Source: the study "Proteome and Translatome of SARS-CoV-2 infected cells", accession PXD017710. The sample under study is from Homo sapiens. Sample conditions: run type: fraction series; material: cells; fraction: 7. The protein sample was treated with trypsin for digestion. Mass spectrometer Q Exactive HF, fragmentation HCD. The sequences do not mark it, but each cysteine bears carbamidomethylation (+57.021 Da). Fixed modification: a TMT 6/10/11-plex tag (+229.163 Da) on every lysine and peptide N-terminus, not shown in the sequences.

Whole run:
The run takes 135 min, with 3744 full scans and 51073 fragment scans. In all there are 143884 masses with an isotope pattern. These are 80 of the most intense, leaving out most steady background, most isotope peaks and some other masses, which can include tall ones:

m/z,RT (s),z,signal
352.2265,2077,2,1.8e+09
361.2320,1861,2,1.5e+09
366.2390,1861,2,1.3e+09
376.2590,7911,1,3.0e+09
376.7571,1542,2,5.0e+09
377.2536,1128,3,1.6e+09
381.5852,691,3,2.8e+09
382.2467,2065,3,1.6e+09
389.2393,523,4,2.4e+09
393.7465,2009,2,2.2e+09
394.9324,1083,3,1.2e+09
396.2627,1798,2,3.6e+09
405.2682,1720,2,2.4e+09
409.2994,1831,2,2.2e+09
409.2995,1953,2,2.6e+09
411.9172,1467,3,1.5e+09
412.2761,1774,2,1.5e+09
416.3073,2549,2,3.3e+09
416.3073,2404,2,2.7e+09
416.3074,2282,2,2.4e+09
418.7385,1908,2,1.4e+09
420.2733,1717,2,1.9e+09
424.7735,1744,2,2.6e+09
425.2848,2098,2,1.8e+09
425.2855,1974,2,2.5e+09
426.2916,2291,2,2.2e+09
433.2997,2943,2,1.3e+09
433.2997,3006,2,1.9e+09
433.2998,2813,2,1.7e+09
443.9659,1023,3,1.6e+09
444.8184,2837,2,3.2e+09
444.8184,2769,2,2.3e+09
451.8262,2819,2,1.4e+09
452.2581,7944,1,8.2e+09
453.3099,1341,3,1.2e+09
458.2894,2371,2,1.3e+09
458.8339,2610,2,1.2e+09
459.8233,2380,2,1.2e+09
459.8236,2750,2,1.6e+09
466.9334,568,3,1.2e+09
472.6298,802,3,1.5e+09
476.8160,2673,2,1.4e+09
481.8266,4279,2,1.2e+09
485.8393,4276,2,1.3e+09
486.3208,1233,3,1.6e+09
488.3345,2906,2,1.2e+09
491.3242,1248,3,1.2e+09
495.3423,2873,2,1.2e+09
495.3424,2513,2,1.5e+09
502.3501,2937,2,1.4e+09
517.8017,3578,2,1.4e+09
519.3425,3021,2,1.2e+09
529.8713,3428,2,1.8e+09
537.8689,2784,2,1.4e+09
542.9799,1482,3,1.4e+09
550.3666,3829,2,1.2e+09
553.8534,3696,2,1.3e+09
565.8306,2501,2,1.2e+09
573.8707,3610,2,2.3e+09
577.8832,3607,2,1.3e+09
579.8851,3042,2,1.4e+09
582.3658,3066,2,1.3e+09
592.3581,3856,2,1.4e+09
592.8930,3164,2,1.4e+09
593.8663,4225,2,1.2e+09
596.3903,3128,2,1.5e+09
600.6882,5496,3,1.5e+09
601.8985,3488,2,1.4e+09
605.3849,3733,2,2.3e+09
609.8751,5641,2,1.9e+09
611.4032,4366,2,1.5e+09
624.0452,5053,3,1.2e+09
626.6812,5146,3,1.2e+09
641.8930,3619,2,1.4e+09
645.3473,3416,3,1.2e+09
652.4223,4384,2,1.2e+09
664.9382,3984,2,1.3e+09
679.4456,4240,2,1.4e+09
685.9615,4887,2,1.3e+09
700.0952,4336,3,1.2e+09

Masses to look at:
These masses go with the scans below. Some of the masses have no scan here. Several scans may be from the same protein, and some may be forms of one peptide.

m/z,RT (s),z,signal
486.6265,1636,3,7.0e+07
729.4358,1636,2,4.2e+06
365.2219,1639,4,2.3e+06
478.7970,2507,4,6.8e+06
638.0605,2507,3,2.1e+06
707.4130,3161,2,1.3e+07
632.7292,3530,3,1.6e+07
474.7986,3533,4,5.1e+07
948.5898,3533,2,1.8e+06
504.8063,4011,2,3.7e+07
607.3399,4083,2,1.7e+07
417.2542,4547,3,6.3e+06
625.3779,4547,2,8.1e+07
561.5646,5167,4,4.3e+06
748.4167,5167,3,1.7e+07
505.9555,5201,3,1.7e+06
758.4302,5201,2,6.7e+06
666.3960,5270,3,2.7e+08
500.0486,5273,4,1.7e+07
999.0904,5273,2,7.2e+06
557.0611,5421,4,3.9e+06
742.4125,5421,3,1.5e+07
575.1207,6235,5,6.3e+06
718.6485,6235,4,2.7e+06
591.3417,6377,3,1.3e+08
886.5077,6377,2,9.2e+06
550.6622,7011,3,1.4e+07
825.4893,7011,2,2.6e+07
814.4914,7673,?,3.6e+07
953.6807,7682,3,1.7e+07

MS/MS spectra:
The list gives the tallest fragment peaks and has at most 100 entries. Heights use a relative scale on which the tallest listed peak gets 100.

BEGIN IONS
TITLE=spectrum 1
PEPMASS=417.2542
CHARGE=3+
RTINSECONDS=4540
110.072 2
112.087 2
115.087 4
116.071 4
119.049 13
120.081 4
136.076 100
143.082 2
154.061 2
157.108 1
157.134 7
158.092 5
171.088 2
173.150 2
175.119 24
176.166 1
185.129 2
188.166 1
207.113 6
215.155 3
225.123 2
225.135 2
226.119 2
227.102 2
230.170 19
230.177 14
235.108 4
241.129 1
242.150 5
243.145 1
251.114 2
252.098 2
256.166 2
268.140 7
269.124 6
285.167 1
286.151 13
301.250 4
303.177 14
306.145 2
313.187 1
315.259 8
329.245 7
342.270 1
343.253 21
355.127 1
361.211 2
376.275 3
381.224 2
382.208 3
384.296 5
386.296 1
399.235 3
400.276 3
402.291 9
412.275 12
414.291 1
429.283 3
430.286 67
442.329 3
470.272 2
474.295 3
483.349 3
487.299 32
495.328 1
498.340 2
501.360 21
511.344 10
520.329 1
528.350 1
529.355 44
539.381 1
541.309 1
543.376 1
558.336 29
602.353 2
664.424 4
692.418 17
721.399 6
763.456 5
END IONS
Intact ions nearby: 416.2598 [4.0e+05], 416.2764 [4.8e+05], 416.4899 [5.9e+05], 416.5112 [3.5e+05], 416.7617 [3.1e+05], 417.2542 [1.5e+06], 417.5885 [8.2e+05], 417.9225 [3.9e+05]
Leading candidate: LSVYAALQR
Assignment confidence: almost certain, 99%
Next best: none in contention
Peak labels: 112.09: immonium R-NH3 | 115.09: AA-CO internal | 136.08: immonium Y | 143.08: AA internal | 157.11: y(1)-H2O | 157.13: AL-CO internal | 158.09: y(1)-NH3 | 175.12: y(1) | 185.13: AL internal | 207.11: YA-CO internal | 230.17: intact tag | 235.11: YA internal | 242.15: LQ internal | 256.17: AAL internal | 285.17: y(2)-H2O | 286.15: y(2)-NH3 | 303.18: y(2) | 306.15: YAA internal | 313.19: ALQ internal | 315.26: a(1) | 343.25: b(1) | 399.24: y(3)-NH3 | 402.29: a(2) | 412.28: b(2)-H2O | 430.29: b(2) | 470.27: y(4)-NH3 | 487.30: y(4) | 501.36: a(3) | 511.34: b(3)-H2O | 529.36: b(3) | 541.31: y(5)-NH3 | 558.34: y(5) | 664.42: a(4) | 692.42: b(4) | 721.40: y(6) | 763.46: b(5)

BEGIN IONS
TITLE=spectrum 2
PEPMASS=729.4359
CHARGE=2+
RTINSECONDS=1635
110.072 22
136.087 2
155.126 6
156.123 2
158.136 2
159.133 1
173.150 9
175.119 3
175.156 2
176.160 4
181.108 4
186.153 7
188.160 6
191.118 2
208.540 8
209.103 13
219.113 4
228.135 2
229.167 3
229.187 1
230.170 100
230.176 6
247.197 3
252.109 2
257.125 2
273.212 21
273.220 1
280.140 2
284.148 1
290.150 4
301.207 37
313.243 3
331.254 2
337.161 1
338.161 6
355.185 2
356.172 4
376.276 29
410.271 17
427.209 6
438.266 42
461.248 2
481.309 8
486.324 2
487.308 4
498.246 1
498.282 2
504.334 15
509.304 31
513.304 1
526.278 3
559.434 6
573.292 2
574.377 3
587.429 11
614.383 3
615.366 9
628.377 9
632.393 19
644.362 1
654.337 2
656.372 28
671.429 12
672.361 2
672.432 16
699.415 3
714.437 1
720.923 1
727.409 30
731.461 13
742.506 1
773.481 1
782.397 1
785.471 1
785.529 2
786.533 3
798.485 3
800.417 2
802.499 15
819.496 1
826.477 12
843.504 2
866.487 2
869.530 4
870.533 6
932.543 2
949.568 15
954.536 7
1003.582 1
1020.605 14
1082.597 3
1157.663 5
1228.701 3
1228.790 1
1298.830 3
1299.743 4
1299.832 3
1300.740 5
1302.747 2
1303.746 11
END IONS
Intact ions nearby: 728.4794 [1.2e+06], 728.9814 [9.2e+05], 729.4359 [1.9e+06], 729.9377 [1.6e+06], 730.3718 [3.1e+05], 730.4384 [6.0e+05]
Leading candidate: AHAFAVQQK
Assignment confidence: almost certain, 99%
Next best: none in contention
Peak labels: 110.07: immonium H | 181.11: HA-CO internal | 191.12: AF-CO internal | 209.10: HA internal | 219.11: AF internal | 228.14: VQ internal | 230.17: intact tag | 257.13: QQ internal | 273.21: a(1) | 290.15: AFA internal | 301.21: b(1) | 356.17: HAF internal | 376.28: y(1) | 410.27: a(2) | 427.21: HAFA internal | 438.27: b(2) | 481.31: a(3) | 486.32: y(2)-H2O | 487.31: y(2)-NH3 | 504.33: y(2) | 509.30: b(3) | 614.38: y(3)-H2O | 615.37: y(3)-NH3 | 628.38: a(4) | 632.39: y(3) | 656.37: b(4) | 699.42: a(5) | 714.44: y(4)-NH3 | 720.92: p-NH3++ | 727.41: b(5) | 731.46: y(4) | 785.47: y(5)-NH3 | 798.49: a(6) | 802.50: y(5) | 826.48: b(6) | 932.54: y(6)-NH3 | 949.57: y(6) | 954.54: b(7) | 1003.58: y(7)-NH3 | 1020.61: y(7) | 1082.60: b(8) | 1157.66: y(8)

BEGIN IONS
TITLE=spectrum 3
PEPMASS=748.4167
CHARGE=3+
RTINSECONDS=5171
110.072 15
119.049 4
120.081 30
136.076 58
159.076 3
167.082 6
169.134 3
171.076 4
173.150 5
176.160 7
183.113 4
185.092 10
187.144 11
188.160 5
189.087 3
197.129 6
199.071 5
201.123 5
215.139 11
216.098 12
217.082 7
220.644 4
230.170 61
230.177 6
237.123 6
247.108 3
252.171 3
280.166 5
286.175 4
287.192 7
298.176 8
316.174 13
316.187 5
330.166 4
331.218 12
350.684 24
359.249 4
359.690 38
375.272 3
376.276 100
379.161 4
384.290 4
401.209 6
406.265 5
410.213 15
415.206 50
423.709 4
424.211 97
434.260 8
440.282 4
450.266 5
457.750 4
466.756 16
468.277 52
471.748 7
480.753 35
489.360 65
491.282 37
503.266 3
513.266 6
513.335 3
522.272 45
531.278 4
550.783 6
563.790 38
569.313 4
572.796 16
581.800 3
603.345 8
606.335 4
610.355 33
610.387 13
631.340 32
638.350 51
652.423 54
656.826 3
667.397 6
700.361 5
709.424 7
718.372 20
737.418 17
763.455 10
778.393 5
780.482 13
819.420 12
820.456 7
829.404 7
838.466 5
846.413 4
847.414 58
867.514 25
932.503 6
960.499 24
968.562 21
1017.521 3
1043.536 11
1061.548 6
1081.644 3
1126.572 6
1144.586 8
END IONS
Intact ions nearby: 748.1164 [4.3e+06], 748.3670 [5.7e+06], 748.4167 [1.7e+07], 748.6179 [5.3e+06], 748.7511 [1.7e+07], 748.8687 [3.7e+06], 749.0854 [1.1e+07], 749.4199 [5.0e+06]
Leading candidate: THYSELTTLTSQYIK
Assignment confidence: almost certain, 99%
Next best: none in contention
Peak labels: 110.07: immonium H | 136.08: immonium Y | 171.08: TS-H2O internal | 187.14: LT-CO internal | 189.09: TS internal | 197.13: LT-H2O internal | 199.07: SE-H2O internal | 215.14: LT internal | 216.10: SQ internal | 217.08: SE internal | 230.17: intact tag | 298.18: LTT-H2O internal | 316.17: b(3)++ | 316.19: LTT internal | 330.17: SEL internal | 331.22: b(1) | 350.68: b(4)-H2O++ | 359.25: y(1)-NH3 | 359.69: b(4)++ | 376.28: y(1) | 379.16: SQY internal | 415.21: b(5)-H2O++ | 424.21: b(5)++ | 434.26: y(5)++ | 440.28: a(2) | 450.27: b(2)-H2O | 468.28: b(2) | 471.75: b(6)-H2O++ | 480.75: b(6)++ | 489.36: y(2) | 522.27: b(7)-H2O++ | 531.28: b(7)++ | 572.80: b(8)-H2O++ | 581.80: b(8)++ | 603.35: a(3) | 631.34: b(3) | 638.35: y(14)+++ | 652.42: y(3) | 700.36: b(4)-H2O | 718.37: b(4) | 763.46: y(4)-NH3 | 780.48: y(4) | 819.42: a(5) | 829.40: b(5)-H2O | 847.41: b(5) | 867.51: y(5) | 932.50: a(6) | 960.50: b(6) | 968.56: y(6) | 1043.54: b(7)-H2O | 1061.55: b(7) | 1081.64: y(7) | 1144.59: b(8)-H2O

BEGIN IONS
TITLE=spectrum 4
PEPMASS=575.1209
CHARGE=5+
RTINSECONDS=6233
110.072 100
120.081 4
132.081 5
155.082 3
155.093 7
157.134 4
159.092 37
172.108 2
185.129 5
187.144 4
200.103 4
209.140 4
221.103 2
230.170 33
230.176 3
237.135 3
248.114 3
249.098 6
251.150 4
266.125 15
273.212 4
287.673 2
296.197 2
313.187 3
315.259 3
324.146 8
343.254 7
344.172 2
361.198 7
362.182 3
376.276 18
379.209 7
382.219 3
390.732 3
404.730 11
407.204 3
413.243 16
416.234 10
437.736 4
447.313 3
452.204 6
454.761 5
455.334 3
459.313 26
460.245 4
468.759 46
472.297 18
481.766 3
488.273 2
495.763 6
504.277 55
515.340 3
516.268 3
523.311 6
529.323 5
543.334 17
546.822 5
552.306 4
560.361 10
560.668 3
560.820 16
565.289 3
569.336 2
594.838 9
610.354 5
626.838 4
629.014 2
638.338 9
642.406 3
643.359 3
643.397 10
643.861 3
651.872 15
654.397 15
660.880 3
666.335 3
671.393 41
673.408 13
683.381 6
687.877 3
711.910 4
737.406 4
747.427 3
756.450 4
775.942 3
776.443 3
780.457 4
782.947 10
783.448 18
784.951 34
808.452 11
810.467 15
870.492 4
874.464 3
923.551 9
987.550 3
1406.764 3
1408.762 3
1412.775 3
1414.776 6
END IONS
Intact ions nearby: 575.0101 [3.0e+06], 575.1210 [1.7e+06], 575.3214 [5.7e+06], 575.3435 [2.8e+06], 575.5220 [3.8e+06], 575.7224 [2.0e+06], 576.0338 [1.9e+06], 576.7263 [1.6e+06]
Leading candidate: LEAQHQALVTLWHQLHVDM(+15.99)K
Assignment confidence: almost certain, 99%
Next best: none in contention
Peak labels: 110.07: immonium H | 157.13: AL-CO internal | 159.09: immonium W | 172.11: AQ-CO internal | 185.13: AL internal | 200.10: AQ internal | 209.14: HV-CO internal | 230.17: intact tag | 237.14: HV internal | 251.15: LH internal | 266.13: QH internal | 313.19: QAL internal | 315.26: a(1) | 324.15: WH internal | 343.25: b(1) | 376.28: y(1) | 379.21: HQL internal | 404.73: b(5)++ | 437.74: y(5)++ | 452.20: WHQ internal | 459.31: y(2)-CH4SO | 460.25: b(6)-NH3++ | 468.76: b(6)++ | 472.30: b(2) | 495.76: b(7)-NH3++ | 504.28: b(7)++ | 515.34: a(3) | 516.27: HQLH internal | 523.31: y(2) | 543.33: b(3) | 552.31: b(8)-NH3++ | 560.82: b(8)++ | 565.29: LWHQ internal | 594.84: y(8)-CH4SO++ | 610.35: b(9)++ | 626.84: y(8)++ | 629.01: b(14)+++ | 638.34: y(3) | 643.40: a(4) | 651.87: b(10)-H2O++ | 660.88: b(10)++ | 671.39: b(4) | 673.41: y(4)-CH4SO | 737.41: y(4) | 780.46: a(5) | 808.45: b(5) | 810.47: y(5)-CH4SO | 874.46: y(5) | 923.55: y(6)-CH4SO | 987.55: y(6)

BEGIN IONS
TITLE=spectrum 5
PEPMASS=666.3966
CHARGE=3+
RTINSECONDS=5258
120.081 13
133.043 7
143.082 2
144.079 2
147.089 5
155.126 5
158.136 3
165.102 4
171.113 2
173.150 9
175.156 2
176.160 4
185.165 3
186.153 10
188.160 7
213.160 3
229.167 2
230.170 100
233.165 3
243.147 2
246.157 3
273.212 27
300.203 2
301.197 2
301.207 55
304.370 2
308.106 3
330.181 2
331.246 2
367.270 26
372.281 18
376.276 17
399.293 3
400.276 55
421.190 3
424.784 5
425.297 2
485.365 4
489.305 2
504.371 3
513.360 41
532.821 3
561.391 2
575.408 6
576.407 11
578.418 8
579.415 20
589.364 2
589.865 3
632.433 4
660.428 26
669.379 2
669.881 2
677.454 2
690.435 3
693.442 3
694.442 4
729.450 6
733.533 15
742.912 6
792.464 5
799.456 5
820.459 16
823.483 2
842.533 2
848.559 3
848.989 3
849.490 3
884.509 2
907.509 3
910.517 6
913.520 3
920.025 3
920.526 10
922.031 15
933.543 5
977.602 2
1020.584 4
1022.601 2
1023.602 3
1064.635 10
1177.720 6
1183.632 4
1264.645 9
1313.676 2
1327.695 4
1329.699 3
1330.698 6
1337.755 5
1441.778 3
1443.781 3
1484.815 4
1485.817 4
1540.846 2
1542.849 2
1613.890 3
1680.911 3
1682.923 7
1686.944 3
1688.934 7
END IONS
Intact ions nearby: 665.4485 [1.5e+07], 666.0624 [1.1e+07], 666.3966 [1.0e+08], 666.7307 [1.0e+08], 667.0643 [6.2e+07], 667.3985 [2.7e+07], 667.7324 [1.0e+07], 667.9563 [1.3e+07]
Leading candidate: AVLFCLSEDKK
Assignment confidence: almost certain, 99%
Next best: none in contention
Peak labels: 120.08: immonium F | 133.04: immonium C(cam) | 185.17: VL-CO internal | 213.16: VL internal | 230.17: intact tag | 273.21: a(1) | 301.21: b(1) | 308.11: FC internal | 367.27: y(2)++ | 372.28: a(2) | 376.28: y(1) | 400.28: b(2) | 421.19: LFC internal | 424.78: y(3)++ | 485.37: a(3) | 489.31: y(4)++ | 513.36: b(3) | 532.82: y(5)++ | 589.36: y(6)++ | 632.43: a(4) | 660.43: b(4) | 669.38: y(7)++ | 669.88: y(7)++ isotope | 733.53: y(2) | 742.91: y(8)++ | 792.46: a(5) | 799.46: y(9)++ | 820.46: b(5) | 848.56: y(3) | 848.99: y(10)++ | 849.49: y(10)++ isotope | 933.54: b(6) | 977.60: y(4) | 1020.58: b(7) | 1064.64: y(5) | 1177.72: y(6) | 1264.65: b(9) | 1337.76: y(7) | 1484.82: y(8) | 1485.82: y(8) isotope

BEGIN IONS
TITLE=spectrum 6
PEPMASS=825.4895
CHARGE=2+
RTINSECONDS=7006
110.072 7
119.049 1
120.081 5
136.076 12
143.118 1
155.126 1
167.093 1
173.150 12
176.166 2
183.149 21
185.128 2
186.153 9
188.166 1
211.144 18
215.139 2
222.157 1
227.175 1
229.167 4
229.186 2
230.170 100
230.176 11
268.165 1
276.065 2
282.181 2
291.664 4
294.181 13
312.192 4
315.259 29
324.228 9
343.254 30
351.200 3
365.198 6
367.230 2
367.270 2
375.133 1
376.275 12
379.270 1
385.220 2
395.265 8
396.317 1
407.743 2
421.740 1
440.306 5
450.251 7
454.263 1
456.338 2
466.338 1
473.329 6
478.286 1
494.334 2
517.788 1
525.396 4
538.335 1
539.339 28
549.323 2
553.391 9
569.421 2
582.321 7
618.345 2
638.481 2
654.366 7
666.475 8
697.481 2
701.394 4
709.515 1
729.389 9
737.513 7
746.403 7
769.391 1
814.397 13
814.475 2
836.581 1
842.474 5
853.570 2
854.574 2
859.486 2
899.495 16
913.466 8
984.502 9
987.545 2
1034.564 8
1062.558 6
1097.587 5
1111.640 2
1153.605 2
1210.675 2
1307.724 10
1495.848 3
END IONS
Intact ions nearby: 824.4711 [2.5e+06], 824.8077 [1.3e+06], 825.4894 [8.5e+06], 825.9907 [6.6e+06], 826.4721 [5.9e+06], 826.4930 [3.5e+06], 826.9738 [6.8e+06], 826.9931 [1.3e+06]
Leading candidate: LPLLAVCDYK
Assignment confidence: almost certain, 99%
Next best: none in contention
Peak labels: 136.08: immonium Y | 230.17: intact tag | 315.26: a(1) | 324.23: PLL internal | 343.25: b(1) | 375.13: VCD internal | 376.28: y(1) | 395.27: PLLA internal | 440.31: b(2) | 494.33: PLLAV internal | 525.40: a(3) | 539.34: y(2) | 553.39: b(3) | 638.48: a(4) | 654.37: y(3) | 666.48: b(4) | 709.52: a(5) | 737.51: b(5) | 814.40: y(4) | 836.58: b(6) | 913.47: y(5) | 984.50: y(6) | 1097.59: y(7) | 1111.64: b(8) | 1210.68: y(8) | 1307.72: y(9)

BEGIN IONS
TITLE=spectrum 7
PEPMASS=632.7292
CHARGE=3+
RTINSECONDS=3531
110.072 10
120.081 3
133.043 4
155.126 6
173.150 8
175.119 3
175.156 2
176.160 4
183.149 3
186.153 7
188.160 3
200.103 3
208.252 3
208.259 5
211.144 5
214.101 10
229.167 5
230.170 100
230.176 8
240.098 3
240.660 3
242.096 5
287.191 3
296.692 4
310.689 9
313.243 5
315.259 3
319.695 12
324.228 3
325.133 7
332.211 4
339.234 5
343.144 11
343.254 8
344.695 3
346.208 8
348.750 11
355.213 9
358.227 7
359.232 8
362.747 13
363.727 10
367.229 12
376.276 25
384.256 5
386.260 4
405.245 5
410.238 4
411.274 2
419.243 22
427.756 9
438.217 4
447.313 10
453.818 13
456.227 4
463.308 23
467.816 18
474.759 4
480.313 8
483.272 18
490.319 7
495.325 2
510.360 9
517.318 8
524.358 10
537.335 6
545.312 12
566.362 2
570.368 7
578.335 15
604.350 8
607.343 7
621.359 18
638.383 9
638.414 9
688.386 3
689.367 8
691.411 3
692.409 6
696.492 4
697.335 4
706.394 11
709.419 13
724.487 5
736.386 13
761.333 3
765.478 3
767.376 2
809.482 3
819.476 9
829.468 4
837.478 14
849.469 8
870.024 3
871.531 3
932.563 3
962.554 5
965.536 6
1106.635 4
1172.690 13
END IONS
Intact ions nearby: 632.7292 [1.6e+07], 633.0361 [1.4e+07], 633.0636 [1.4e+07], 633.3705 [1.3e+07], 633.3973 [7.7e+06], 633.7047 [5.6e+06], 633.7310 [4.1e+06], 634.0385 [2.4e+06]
Leading candidate: HKPLLIDMNK
Assignment confidence: almost certain, 99%
Next best: none in contention
Peak labels: 110.07: immonium H | 230.17: intact tag | 324.23: PLL internal | 339.23: a(1) | 362.75: b(2)++ | 367.23: b(1) | 376.28: y(1) | 411.27: b(3)++ | 467.82: b(4)++ | 490.32: y(2) | 524.36: b(5)++ | 578.34: y(8)-NH3++ | 621.36: y(3) | 638.41: b(7)++ | 696.49: a(2) | 724.49: b(2) | 736.39: y(4) | 765.48: y(9)++ | 849.47: y(5) | 962.55: y(6) | 1172.69: y(8)
Likely interfering peptide: LHGTAQQLLQDSK, 3+, precursor 633.04. Ions: 463.31: y(2) | 480.31: b(2) | 537.34: b(3) | 638.38: b(4) | 706.39: y(4) | 709.42: b(5) | 819.48: y(5) | 837.48: b(6) | 932.56: y(6) | 965.54: b(7)

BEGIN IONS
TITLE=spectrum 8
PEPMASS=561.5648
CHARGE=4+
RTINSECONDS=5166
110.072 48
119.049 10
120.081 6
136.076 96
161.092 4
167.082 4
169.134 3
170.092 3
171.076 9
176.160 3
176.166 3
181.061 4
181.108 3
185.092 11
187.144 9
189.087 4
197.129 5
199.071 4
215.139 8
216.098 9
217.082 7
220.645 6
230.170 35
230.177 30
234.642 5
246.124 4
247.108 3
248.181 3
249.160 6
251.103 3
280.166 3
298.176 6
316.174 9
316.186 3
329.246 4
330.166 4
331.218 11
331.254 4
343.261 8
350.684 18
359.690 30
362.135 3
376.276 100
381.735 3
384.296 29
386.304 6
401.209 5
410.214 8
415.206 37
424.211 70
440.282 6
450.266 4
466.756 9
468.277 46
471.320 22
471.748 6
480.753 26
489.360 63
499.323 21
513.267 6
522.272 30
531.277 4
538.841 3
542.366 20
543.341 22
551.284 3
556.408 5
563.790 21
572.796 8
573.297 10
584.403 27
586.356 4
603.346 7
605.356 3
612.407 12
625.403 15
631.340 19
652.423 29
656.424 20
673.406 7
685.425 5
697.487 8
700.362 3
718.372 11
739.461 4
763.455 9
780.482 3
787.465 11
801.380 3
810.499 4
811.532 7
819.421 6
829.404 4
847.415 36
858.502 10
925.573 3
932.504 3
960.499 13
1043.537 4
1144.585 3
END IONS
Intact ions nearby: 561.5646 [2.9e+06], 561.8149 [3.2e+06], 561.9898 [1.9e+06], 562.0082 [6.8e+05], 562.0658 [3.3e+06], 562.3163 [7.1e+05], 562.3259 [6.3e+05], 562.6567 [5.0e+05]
Same neutral mass as scan 3, at another charge and at about the same time. Shared peaks include scan 3's b(5)++, b(6), b(6)++, b(7)++, y(1), y(2), y(3) and y(4).
Leading candidate: THYSELTTLTSQYIK
Assignment confidence: almost certain, 99%
Next best: none in contention
Peak labels: 110.07: immonium H | 136.08: immonium Y | 161.09: TS-CO internal | 171.08: TS-H2O internal | 187.14: LT-CO internal | 189.09: TS internal | 197.13: LT-H2O internal | 199.07: SE-H2O internal | 215.14: LT internal | 216.10: SQ internal | 217.08: SE internal | 230.17: intact tag | 234.64: b(2)++ | 251.10: YS internal | 298.18: LTT-H2O internal | 316.17: b(3)++ | 316.19: LTT internal | 330.17: SEL internal | 331.22: b(1) | 350.68: b(4)-H2O++ | 359.69: b(4)++ | 376.28: y(1) | 415.21: b(5)-H2O++ | 424.21: b(5)++ | 440.28: a(2) | 450.27: b(2)-H2O | 468.28: b(2) | 471.75: b(6)-H2O++ | 480.75: b(6)++ | 489.36: y(2) | 522.27: b(7)-H2O++ | 531.28: b(7)++ | 572.80: b(8)-H2O++ | 573.30: b(8)-H2O++ isotope | 603.35: a(3) | 631.34: b(3) | 652.42: y(3) | 700.36: b(4)-H2O | 718.37: b(4) | 763.46: y(4)-NH3 | 780.48: y(4) | 819.42: a(5) | 829.40: b(5)-H2O | 847.42: b(5) | 932.50: a(6) | 960.50: b(6) | 1043.54: b(7)-H2O | 1144.59: b(8)-H2O

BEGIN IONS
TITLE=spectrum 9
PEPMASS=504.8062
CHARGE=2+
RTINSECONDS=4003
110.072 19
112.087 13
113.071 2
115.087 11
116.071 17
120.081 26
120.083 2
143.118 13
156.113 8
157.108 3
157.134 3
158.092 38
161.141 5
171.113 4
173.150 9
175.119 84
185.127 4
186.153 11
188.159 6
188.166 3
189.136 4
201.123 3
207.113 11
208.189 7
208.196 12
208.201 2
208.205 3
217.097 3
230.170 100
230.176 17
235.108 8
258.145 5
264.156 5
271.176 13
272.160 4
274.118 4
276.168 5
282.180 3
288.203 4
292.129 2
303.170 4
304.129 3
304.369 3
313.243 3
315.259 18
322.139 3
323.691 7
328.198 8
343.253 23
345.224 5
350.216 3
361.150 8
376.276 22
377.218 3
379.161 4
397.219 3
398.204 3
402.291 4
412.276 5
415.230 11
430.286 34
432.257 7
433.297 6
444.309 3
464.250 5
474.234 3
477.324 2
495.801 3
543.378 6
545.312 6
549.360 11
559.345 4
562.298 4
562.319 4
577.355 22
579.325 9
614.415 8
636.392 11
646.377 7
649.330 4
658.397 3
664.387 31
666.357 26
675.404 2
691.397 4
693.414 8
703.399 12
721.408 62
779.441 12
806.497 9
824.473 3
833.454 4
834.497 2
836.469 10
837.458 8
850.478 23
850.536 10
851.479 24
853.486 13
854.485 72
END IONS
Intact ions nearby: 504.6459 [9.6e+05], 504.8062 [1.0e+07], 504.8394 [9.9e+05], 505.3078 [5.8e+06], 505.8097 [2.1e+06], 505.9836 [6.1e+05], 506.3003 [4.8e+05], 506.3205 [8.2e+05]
Leading candidate: LSFSGLR
Assignment confidence: almost certain, 99%
Next best: none in contention
Peak labels: 112.09: immonium R-NH3 | 120.08: immonium F | 143.12: GL-CO internal | 157.11: y(1)-H2O | 158.09: y(1)-NH3 | 171.11: GL internal | 175.12: y(1) | 207.11: SF-CO internal | 217.10: SF-H2O internal | 230.17: intact tag | 235.11: SF internal | 258.15: SGL internal | 271.18: y(2)-NH3 | 274.12: FSG-H2O internal | 288.20: y(2) | 292.13: FSG internal | 304.13: SFS-H2O internal | 315.26: a(1) | 322.14: SFS internal | 328.20: y(3)-NH3 | 343.25: b(1) | 345.22: y(3) | 379.16: SFSG internal | 402.29: a(2) | 412.28: b(2)-H2O | 415.23: y(4)-NH3 | 430.29: b(2) | 432.26: y(4) | 495.80: p-H2O++ | 549.36: a(3) | 559.35: b(3)-H2O | 562.30: y(5)-NH3 | 577.36: b(3) | 579.33: y(5) | 636.39: a(4) | 646.38: b(4)-H2O | 649.33: y(6)-NH3 | 664.39: b(4) | 666.36: y(6) | 693.41: a(5) | 703.40: b(5)-H2O | 721.41: b(5) | 806.50: a(6) | 834.50: b(6)

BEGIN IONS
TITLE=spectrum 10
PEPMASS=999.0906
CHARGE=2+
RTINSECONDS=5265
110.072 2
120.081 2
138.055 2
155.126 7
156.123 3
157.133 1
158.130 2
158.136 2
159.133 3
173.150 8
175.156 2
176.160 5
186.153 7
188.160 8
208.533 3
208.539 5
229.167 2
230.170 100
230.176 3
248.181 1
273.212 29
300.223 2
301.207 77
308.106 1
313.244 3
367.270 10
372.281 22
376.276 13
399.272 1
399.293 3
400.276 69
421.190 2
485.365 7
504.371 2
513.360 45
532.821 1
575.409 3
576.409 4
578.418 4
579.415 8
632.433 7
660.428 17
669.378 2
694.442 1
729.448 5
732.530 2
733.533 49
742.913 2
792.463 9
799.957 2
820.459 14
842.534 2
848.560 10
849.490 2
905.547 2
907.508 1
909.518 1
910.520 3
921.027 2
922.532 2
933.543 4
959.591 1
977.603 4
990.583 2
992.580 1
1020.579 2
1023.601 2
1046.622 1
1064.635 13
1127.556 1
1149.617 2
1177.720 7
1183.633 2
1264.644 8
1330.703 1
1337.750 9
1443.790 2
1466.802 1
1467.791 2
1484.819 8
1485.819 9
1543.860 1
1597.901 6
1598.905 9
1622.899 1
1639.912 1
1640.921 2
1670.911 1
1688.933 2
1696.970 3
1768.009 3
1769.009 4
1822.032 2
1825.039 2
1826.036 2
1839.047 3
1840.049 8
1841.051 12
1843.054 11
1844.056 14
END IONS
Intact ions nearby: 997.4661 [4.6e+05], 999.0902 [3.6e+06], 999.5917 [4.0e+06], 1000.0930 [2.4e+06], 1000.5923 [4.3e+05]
The same neutral mass as scan 5, in a different charge state and at about the same time. The peaks in common include that scan's y(4), y(5), y(5)++, y(6), y(7), y(7)++, y(8) and y(8)++.
Leading candidate: AVLFCLSEDKK
Assignment confidence: almost certain, 99%
Next best: none in contention
Peak labels: 120.08: immonium F | 230.17: intact tag | 273.21: a(1) | 301.21: b(1) | 308.11: FC internal | 372.28: a(2) | 376.28: y(1) | 400.28: b(2) | 421.19: LFC internal | 485.37: a(3) | 513.36: b(3) | 532.82: y(5)++ | 632.43: a(4) | 660.43: b(4) | 669.38: y(7)++ | 733.53: y(2) | 742.91: y(8)++ | 792.46: a(5) | 820.46: b(5) | 848.56: y(3) | 905.55: a(6) | 933.54: b(6) | 959.59: y(4)-H2O | 977.60: y(4) | 990.58: p-NH3++ | 992.58: a(7) | 1020.58: b(7) | 1046.62: y(5)-H2O | 1064.64: y(5) | 1149.62: b(8) | 1177.72: y(6) | 1264.64: b(9) | 1337.75: y(7) | 1466.80: y(8)-H2O | 1467.79: y(8)-NH3 | 1484.82: y(8) | 1485.82: y(8) isotope | 1597.90: y(9) | 1598.91: y(9) isotope | 1696.97: y(10)

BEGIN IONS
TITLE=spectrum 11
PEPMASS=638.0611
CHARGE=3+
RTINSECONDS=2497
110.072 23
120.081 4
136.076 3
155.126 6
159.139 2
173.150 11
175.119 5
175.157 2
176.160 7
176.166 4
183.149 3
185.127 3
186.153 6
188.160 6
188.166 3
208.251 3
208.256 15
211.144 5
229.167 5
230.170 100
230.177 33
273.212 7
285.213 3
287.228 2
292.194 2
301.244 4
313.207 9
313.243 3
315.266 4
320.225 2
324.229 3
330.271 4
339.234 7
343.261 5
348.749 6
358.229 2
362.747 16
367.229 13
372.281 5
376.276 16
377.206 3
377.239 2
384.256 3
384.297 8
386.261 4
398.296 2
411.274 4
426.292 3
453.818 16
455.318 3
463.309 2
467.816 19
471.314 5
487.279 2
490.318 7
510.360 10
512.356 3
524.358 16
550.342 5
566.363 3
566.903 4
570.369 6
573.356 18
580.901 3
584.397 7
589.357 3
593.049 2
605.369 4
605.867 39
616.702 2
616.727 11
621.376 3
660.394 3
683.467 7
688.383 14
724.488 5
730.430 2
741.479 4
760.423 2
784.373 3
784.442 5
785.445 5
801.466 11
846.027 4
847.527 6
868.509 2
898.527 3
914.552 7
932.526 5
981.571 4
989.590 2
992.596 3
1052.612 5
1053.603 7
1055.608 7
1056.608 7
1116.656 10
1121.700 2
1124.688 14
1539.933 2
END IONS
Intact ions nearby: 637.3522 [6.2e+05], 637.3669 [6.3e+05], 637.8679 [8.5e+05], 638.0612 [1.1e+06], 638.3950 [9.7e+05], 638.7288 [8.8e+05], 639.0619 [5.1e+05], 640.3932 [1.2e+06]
Relative to scan 7, the neutral mass is about 16.00 Da heavier. Shared peaks include that scan's b(1), b(2), b(2)++, b(3)++, b(4)++, b(5)++, y(1) and y(2).
Leading candidate: HKPLLIDM(+15.99)NK
Assignment confidence: almost certain, 99%
Next best: none in contention
Peak labels: 110.07: immonium H | 230.17: intact tag | 339.23: a(1) | 362.75: b(2)++ | 367.23: b(1) | 376.28: y(1) | 411.27: b(3)++ | 467.82: b(4)++ | 490.32: y(2) | 524.36: b(5)++ | 573.36: y(3)-CH4SO | 580.90: b(6)++ | 616.73: p-CH4SO+++ | 688.38: y(4)-CH4SO | 724.49: b(2) | 801.47: y(5)-CH4SO | 914.55: y(6)-CH4SO | 1124.69: y(8)-CH4SO

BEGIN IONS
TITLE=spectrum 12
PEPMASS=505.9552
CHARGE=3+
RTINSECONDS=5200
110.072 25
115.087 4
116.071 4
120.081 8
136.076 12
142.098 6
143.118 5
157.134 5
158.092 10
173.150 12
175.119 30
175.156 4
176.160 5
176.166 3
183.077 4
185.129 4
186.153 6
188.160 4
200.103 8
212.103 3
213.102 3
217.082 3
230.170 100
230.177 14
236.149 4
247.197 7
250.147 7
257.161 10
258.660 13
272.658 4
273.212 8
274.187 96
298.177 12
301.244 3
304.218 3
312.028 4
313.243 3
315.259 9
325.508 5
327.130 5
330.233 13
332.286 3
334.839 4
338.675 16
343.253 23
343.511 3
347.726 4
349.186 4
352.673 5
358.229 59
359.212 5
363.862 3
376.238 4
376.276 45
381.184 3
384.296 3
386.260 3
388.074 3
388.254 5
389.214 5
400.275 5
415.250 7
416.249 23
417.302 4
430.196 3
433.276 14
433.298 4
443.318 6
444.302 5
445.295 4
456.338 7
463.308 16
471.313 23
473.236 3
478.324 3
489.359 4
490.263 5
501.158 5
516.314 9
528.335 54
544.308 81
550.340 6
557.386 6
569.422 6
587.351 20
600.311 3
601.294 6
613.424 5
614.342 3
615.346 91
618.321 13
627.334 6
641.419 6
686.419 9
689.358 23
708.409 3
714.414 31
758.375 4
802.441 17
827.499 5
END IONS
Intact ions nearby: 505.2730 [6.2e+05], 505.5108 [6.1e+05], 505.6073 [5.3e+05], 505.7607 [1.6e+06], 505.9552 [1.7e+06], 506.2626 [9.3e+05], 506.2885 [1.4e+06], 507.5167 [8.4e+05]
Leading candidate: WQAVLAQTDVR
Assignment confidence: almost certain, 99%
Next best: none in contention
Peak labels: 158.09: y(1)-NH3 | 175.12: y(1) | 230.17: intact tag | 257.16: y(2)-NH3 | 274.19: y(2) | 388.25: a(1) | 389.21: y(3) | 416.25: b(1) | 473.24: y(4)-NH3 | 490.26: y(4) | 516.31: a(2) | 544.31: b(2) | 587.35: a(3) | 600.31: y(5)-H2O | 601.29: y(5)-NH3 | 615.35: b(3) | 618.32: y(5) | 686.42: a(4) | 689.36: y(6) | 714.41: b(4) | 802.44: y(7) | 827.50: b(5)

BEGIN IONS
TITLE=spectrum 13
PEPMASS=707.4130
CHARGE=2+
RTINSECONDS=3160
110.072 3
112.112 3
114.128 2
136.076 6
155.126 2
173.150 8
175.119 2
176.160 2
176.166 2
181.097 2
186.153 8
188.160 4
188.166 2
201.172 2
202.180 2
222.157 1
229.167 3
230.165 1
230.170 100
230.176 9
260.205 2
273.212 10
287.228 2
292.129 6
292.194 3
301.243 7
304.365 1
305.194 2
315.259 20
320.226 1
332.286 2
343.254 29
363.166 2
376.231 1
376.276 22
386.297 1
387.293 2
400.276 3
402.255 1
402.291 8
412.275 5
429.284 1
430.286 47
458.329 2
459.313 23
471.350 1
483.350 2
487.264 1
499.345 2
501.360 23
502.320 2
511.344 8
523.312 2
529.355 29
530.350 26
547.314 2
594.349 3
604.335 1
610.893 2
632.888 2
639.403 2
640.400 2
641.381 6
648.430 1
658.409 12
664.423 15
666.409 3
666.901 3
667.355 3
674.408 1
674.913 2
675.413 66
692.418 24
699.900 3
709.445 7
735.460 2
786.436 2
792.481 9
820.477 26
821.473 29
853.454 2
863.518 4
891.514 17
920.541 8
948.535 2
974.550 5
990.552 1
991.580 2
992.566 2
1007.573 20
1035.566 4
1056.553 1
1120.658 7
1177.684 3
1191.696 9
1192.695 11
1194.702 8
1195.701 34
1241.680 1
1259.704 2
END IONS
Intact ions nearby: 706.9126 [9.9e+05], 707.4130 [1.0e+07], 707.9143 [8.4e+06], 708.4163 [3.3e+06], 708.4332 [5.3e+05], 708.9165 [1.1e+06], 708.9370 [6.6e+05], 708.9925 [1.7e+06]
Leading candidate: LSVYQAM(+15.99)K
Assignment confidence: almost certain, 99%
Next best: none in contention
Peak labels: 136.08: immonium Y | 230.17: intact tag | 315.26: a(1) | 343.25: b(1) | 363.17: YQA internal | 376.28: y(1) | 402.29: a(2) | 412.28: b(2)-H2O | 430.29: b(2) | 459.31: y(2)-CH4SO | 501.36: a(3) | 511.34: b(3)-H2O | 523.31: y(2) | 529.36: b(3) | 530.35: y(3)-CH4SO | 594.35: y(3) | 658.41: y(4)-CH4SO | 664.42: a(4) | 674.41: b(4)-H2O | 675.41: p-CH4SO++ | 692.42: b(4) | 792.48: a(5) | 820.48: b(5) | 821.47: y(5)-CH4SO | 863.52: a(6) | 891.51: b(6) | 920.54: y(6)-CH4SO | 974.55: b(7)-CH4SO | 1007.57: y(7)-CH4SO

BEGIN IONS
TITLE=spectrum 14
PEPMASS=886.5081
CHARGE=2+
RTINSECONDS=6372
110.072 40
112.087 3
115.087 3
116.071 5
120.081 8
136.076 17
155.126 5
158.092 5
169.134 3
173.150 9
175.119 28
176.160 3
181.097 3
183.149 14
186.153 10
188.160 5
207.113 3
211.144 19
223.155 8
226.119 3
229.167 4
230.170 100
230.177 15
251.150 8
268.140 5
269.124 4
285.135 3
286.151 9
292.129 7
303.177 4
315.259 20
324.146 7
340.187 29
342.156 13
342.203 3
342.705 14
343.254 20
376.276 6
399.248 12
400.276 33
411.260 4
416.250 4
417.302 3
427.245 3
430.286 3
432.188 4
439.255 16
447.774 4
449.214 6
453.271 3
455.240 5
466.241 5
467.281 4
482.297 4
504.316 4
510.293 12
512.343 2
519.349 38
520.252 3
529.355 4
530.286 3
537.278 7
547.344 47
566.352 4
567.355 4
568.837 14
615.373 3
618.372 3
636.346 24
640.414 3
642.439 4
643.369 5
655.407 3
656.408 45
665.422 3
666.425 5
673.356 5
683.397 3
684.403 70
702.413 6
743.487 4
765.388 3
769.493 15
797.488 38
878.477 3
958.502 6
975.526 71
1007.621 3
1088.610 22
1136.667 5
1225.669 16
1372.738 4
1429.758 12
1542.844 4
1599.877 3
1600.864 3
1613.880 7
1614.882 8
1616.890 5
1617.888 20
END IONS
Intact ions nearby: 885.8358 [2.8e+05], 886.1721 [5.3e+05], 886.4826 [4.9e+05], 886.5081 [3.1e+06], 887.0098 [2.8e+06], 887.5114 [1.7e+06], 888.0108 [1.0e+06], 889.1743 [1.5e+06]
Leading candidate: LGFHLPLEVAYQR
Assignment confidence: almost certain, 99%
Next best: none in contention
Peak labels: 110.07: immonium H | 112.09: immonium R-NH3 | 120.08: immonium F | 136.08: immonium Y | 158.09: y(1)-NH3 | 175.12: y(1) | 183.15: LP-CO internal | 211.14: LP internal | 223.16: HL-CO internal | 230.17: intact tag | 251.15: HL internal | 285.14: FH internal | 286.15: y(2)-NH3 | 292.13: YQ internal | 303.18: y(2) | 315.26: a(1) | 340.19: PLE internal | 342.16: GFH internal | 342.20: LEV internal | 343.25: b(1) | 400.28: b(2) | 439.26: PLEV internal | 447.77: b(6)++ | 449.21: y(3)-NH3 | 453.27: LPLE internal | 455.24: GFHL internal | 466.24: y(3) | 504.32: b(7)++ | 510.29: PLEVA internal | 519.35: a(3) | 520.25: y(4)-NH3 | 537.28: y(4) | 547.34: b(3) | 568.84: b(8)++ | 618.37: b(9)++ | 636.35: y(5) | 656.41: a(4) | 673.36: PLEVAY internal | 684.40: b(4) | 765.39: y(6) | 769.49: a(5) | 797.49: b(5) | 878.48: y(7) | 958.50: y(8)-NH3 | 975.53: y(8) | 1007.62: b(7) | 1088.61: y(9) | 1136.67: b(8) | 1225.67: y(10) | 1372.74: y(11) | 1429.76: y(12)

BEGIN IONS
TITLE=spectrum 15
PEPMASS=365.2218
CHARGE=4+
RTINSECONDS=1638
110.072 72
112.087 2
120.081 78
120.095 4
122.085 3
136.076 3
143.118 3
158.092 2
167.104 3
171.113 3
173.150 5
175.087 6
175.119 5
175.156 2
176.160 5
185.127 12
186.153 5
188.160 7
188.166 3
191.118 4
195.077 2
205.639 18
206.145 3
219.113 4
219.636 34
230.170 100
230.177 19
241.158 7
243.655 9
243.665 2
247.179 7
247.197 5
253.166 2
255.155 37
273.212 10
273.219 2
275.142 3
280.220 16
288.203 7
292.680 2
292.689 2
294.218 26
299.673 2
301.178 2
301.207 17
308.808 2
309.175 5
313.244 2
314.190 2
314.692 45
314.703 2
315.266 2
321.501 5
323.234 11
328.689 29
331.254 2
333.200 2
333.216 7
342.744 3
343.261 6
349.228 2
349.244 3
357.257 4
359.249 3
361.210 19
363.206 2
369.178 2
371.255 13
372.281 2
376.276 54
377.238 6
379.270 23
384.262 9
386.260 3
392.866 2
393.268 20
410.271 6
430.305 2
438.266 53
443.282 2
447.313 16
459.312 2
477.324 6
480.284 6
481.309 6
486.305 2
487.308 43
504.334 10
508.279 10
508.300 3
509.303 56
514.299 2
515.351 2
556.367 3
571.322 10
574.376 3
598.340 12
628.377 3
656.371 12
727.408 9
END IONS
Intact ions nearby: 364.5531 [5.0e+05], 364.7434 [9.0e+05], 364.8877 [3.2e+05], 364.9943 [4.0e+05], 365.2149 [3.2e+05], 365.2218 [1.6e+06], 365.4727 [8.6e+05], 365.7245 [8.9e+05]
The same neutral mass as scan 2, at another charge and at about the same time. Recurring here: scan 2's b(1), b(2), b(3), b(4), b(5), y(1) and y(2).
Leading candidate: AHAFAVQQK
Assignment confidence: almost certain, 99%
Next best: none in contention
Peak labels: 110.07: immonium H | 120.08: immonium F | 143.12: AV-CO internal | 171.11: AV internal | 191.12: AF-CO internal | 219.11: AF internal | 219.64: b(2)++ | 230.17: intact tag | 255.16: b(3)++ | 273.21: a(1) | 301.21: b(1) | 328.69: b(4)++ | 359.25: y(1)-NH3 | 376.28: y(1) | 410.27: a(2) | 438.27: b(2) | 481.31: a(3) | 487.31: y(2)-NH3 | 504.33: y(2) | 509.30: b(3) | 628.38: a(4) | 656.37: b(4) | 727.41: b(5)

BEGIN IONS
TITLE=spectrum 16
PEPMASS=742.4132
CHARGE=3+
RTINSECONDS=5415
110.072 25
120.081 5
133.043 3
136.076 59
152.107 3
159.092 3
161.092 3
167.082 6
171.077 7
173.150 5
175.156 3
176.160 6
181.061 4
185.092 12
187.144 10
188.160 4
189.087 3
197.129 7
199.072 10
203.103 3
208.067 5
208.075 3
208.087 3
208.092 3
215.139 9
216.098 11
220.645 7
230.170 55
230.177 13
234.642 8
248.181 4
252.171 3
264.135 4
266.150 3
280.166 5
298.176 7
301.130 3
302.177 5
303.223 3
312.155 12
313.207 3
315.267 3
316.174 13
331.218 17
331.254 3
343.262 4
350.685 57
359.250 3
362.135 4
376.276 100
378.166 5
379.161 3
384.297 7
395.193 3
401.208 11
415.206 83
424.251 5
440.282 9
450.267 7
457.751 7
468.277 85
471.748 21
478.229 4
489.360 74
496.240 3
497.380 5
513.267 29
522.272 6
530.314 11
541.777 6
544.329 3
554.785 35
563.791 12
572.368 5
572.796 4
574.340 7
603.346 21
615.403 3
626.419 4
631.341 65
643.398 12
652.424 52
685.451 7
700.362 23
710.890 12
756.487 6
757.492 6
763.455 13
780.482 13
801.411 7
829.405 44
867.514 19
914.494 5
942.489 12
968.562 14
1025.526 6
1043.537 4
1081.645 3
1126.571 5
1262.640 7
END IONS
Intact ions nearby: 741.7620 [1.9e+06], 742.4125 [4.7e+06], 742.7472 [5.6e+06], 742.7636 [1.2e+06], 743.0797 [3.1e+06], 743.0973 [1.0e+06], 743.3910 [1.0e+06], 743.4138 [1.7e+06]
Relative to scan 3, the neutral mass is about 18.01 Da lighter. The peaks in common include that scan's b(3)++, y(1), y(2), y(3), y(4), y(5), y(6) and y(7). Moved by the same mass, divided by the ion's charge: that scan's b(4) to 700.36, b(4)++ to 350.69, b(5) to 829.41, b(5)++ to 415.21, b(6) to 942.49.
Leading candidate: THYS(-18.01)ELTTLTSQYIK
Assignment confidence: highly likely, 90%
Next best: none in contention
Peak labels: 110.07: immonium H | 136.08: immonium Y | 161.09: TS-CO internal | 171.08: S(-18.01)E-CO internal | 181.06: S(-18.01)E-H2O internal | 185.09: TT-H2O internal | 187.14: LT-CO internal | 189.09: TS internal | 197.13: LT-H2O internal | 199.07: S(-18.01)E internal | 203.10: TT internal | 215.14: LT internal | 216.10: SQ internal | 230.17: intact tag | 234.64: b(2)++ | 301.13: HY internal | 303.22: a(1) | 312.16: S(-18.01)EL internal | 316.17: b(3)++ | 331.22: b(1) | 350.69: b(4)++ | 359.25: y(1)-NH3 | 362.14: YS(-18.01)E internal | 376.28: y(1) | 379.16: SQY internal | 415.21: b(5)++ | 440.28: a(2) | 450.27: b(2)-H2O | 468.28: b(2) | 471.75: b(6)++ | 489.36: y(2) | 513.27: b(7)-H2O++ | 522.27: b(7)++ | 563.79: b(8)-H2O++ | 572.80: b(8)++ | 603.35: a(3) | 631.34: b(3) | 652.42: y(3) | 700.36: b(4) | 763.46: y(4)-NH3 | 780.48: y(4) | 801.41: a(5) | 829.41: b(5) | 867.51: y(5) | 914.49: a(6) | 942.49: b(6) | 968.56: y(6) | 1025.53: b(7)-H2O | 1043.54: b(7) | 1081.65: y(7) | 1126.57: b(8)-H2O

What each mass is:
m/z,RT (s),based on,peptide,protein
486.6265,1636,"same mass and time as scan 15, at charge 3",AHAFAVQQK,PLEC
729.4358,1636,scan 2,AHAFAVQQK,PLEC
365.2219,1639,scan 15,AHAFAVQQK,PLEC
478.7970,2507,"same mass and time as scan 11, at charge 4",HKPLLIDM(+15.99)NK,PLEC
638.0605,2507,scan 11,HKPLLIDM(+15.99)NK,PLEC
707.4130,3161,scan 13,LSVYQAM(+15.99)K,PLEC
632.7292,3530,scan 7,HKPLLIDMNK,PLEC
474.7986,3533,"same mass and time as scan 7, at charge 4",HKPLLIDMNK,PLEC
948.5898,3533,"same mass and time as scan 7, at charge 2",HKPLLIDMNK,PLEC
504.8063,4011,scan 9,LSFSGLR,PLEC
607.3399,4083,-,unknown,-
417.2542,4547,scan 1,LSVYAALQR,PLEC
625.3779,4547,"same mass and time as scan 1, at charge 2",LSVYAALQR,PLEC
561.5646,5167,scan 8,THYSELTTLTSQYIK,PLEC
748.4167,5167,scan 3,THYSELTTLTSQYIK,PLEC
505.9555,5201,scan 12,WQAVLAQTDVR,PLEC
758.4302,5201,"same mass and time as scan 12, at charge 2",WQAVLAQTDVR,PLEC
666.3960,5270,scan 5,AVLFCLSEDKK,CFL1
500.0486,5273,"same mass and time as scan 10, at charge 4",AVLFCLSEDKK,CFL1
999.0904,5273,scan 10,AVLFCLSEDKK,CFL1
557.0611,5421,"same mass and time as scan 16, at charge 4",THYS(-18.01)ELTTLTSQYIK,PLEC
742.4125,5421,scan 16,THYS(-18.01)ELTTLTSQYIK,PLEC
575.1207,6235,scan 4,LEAQHQALVTLWHQLHVDM(+15.99)K,PLEC
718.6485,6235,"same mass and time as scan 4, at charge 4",LEAQHQALVTLWHQLHVDM(+15.99)K,PLEC
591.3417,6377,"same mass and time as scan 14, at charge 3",LGFHLPLEVAYQR,PLEC
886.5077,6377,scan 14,LGFHLPLEVAYQR,PLEC
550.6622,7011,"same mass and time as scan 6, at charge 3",LPLLAVCDYK,PLEC
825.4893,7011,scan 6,LPLLAVCDYK,PLEC
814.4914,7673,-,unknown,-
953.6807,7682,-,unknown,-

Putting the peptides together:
- Scans 1, 2, 3, 4, 6, 7, 8, 9, 11, 12, 13, 14, 15 and 16: 10 peptides of Plectin (PLEC, Q15149). These scans cover residues 337-346, 944-953, 1009-1028, 1325-1335, 1458-1472, 2190-2198, 2847-2855, 3440-3446, 3951-3963 and 4084-4091 of its 4684 residues.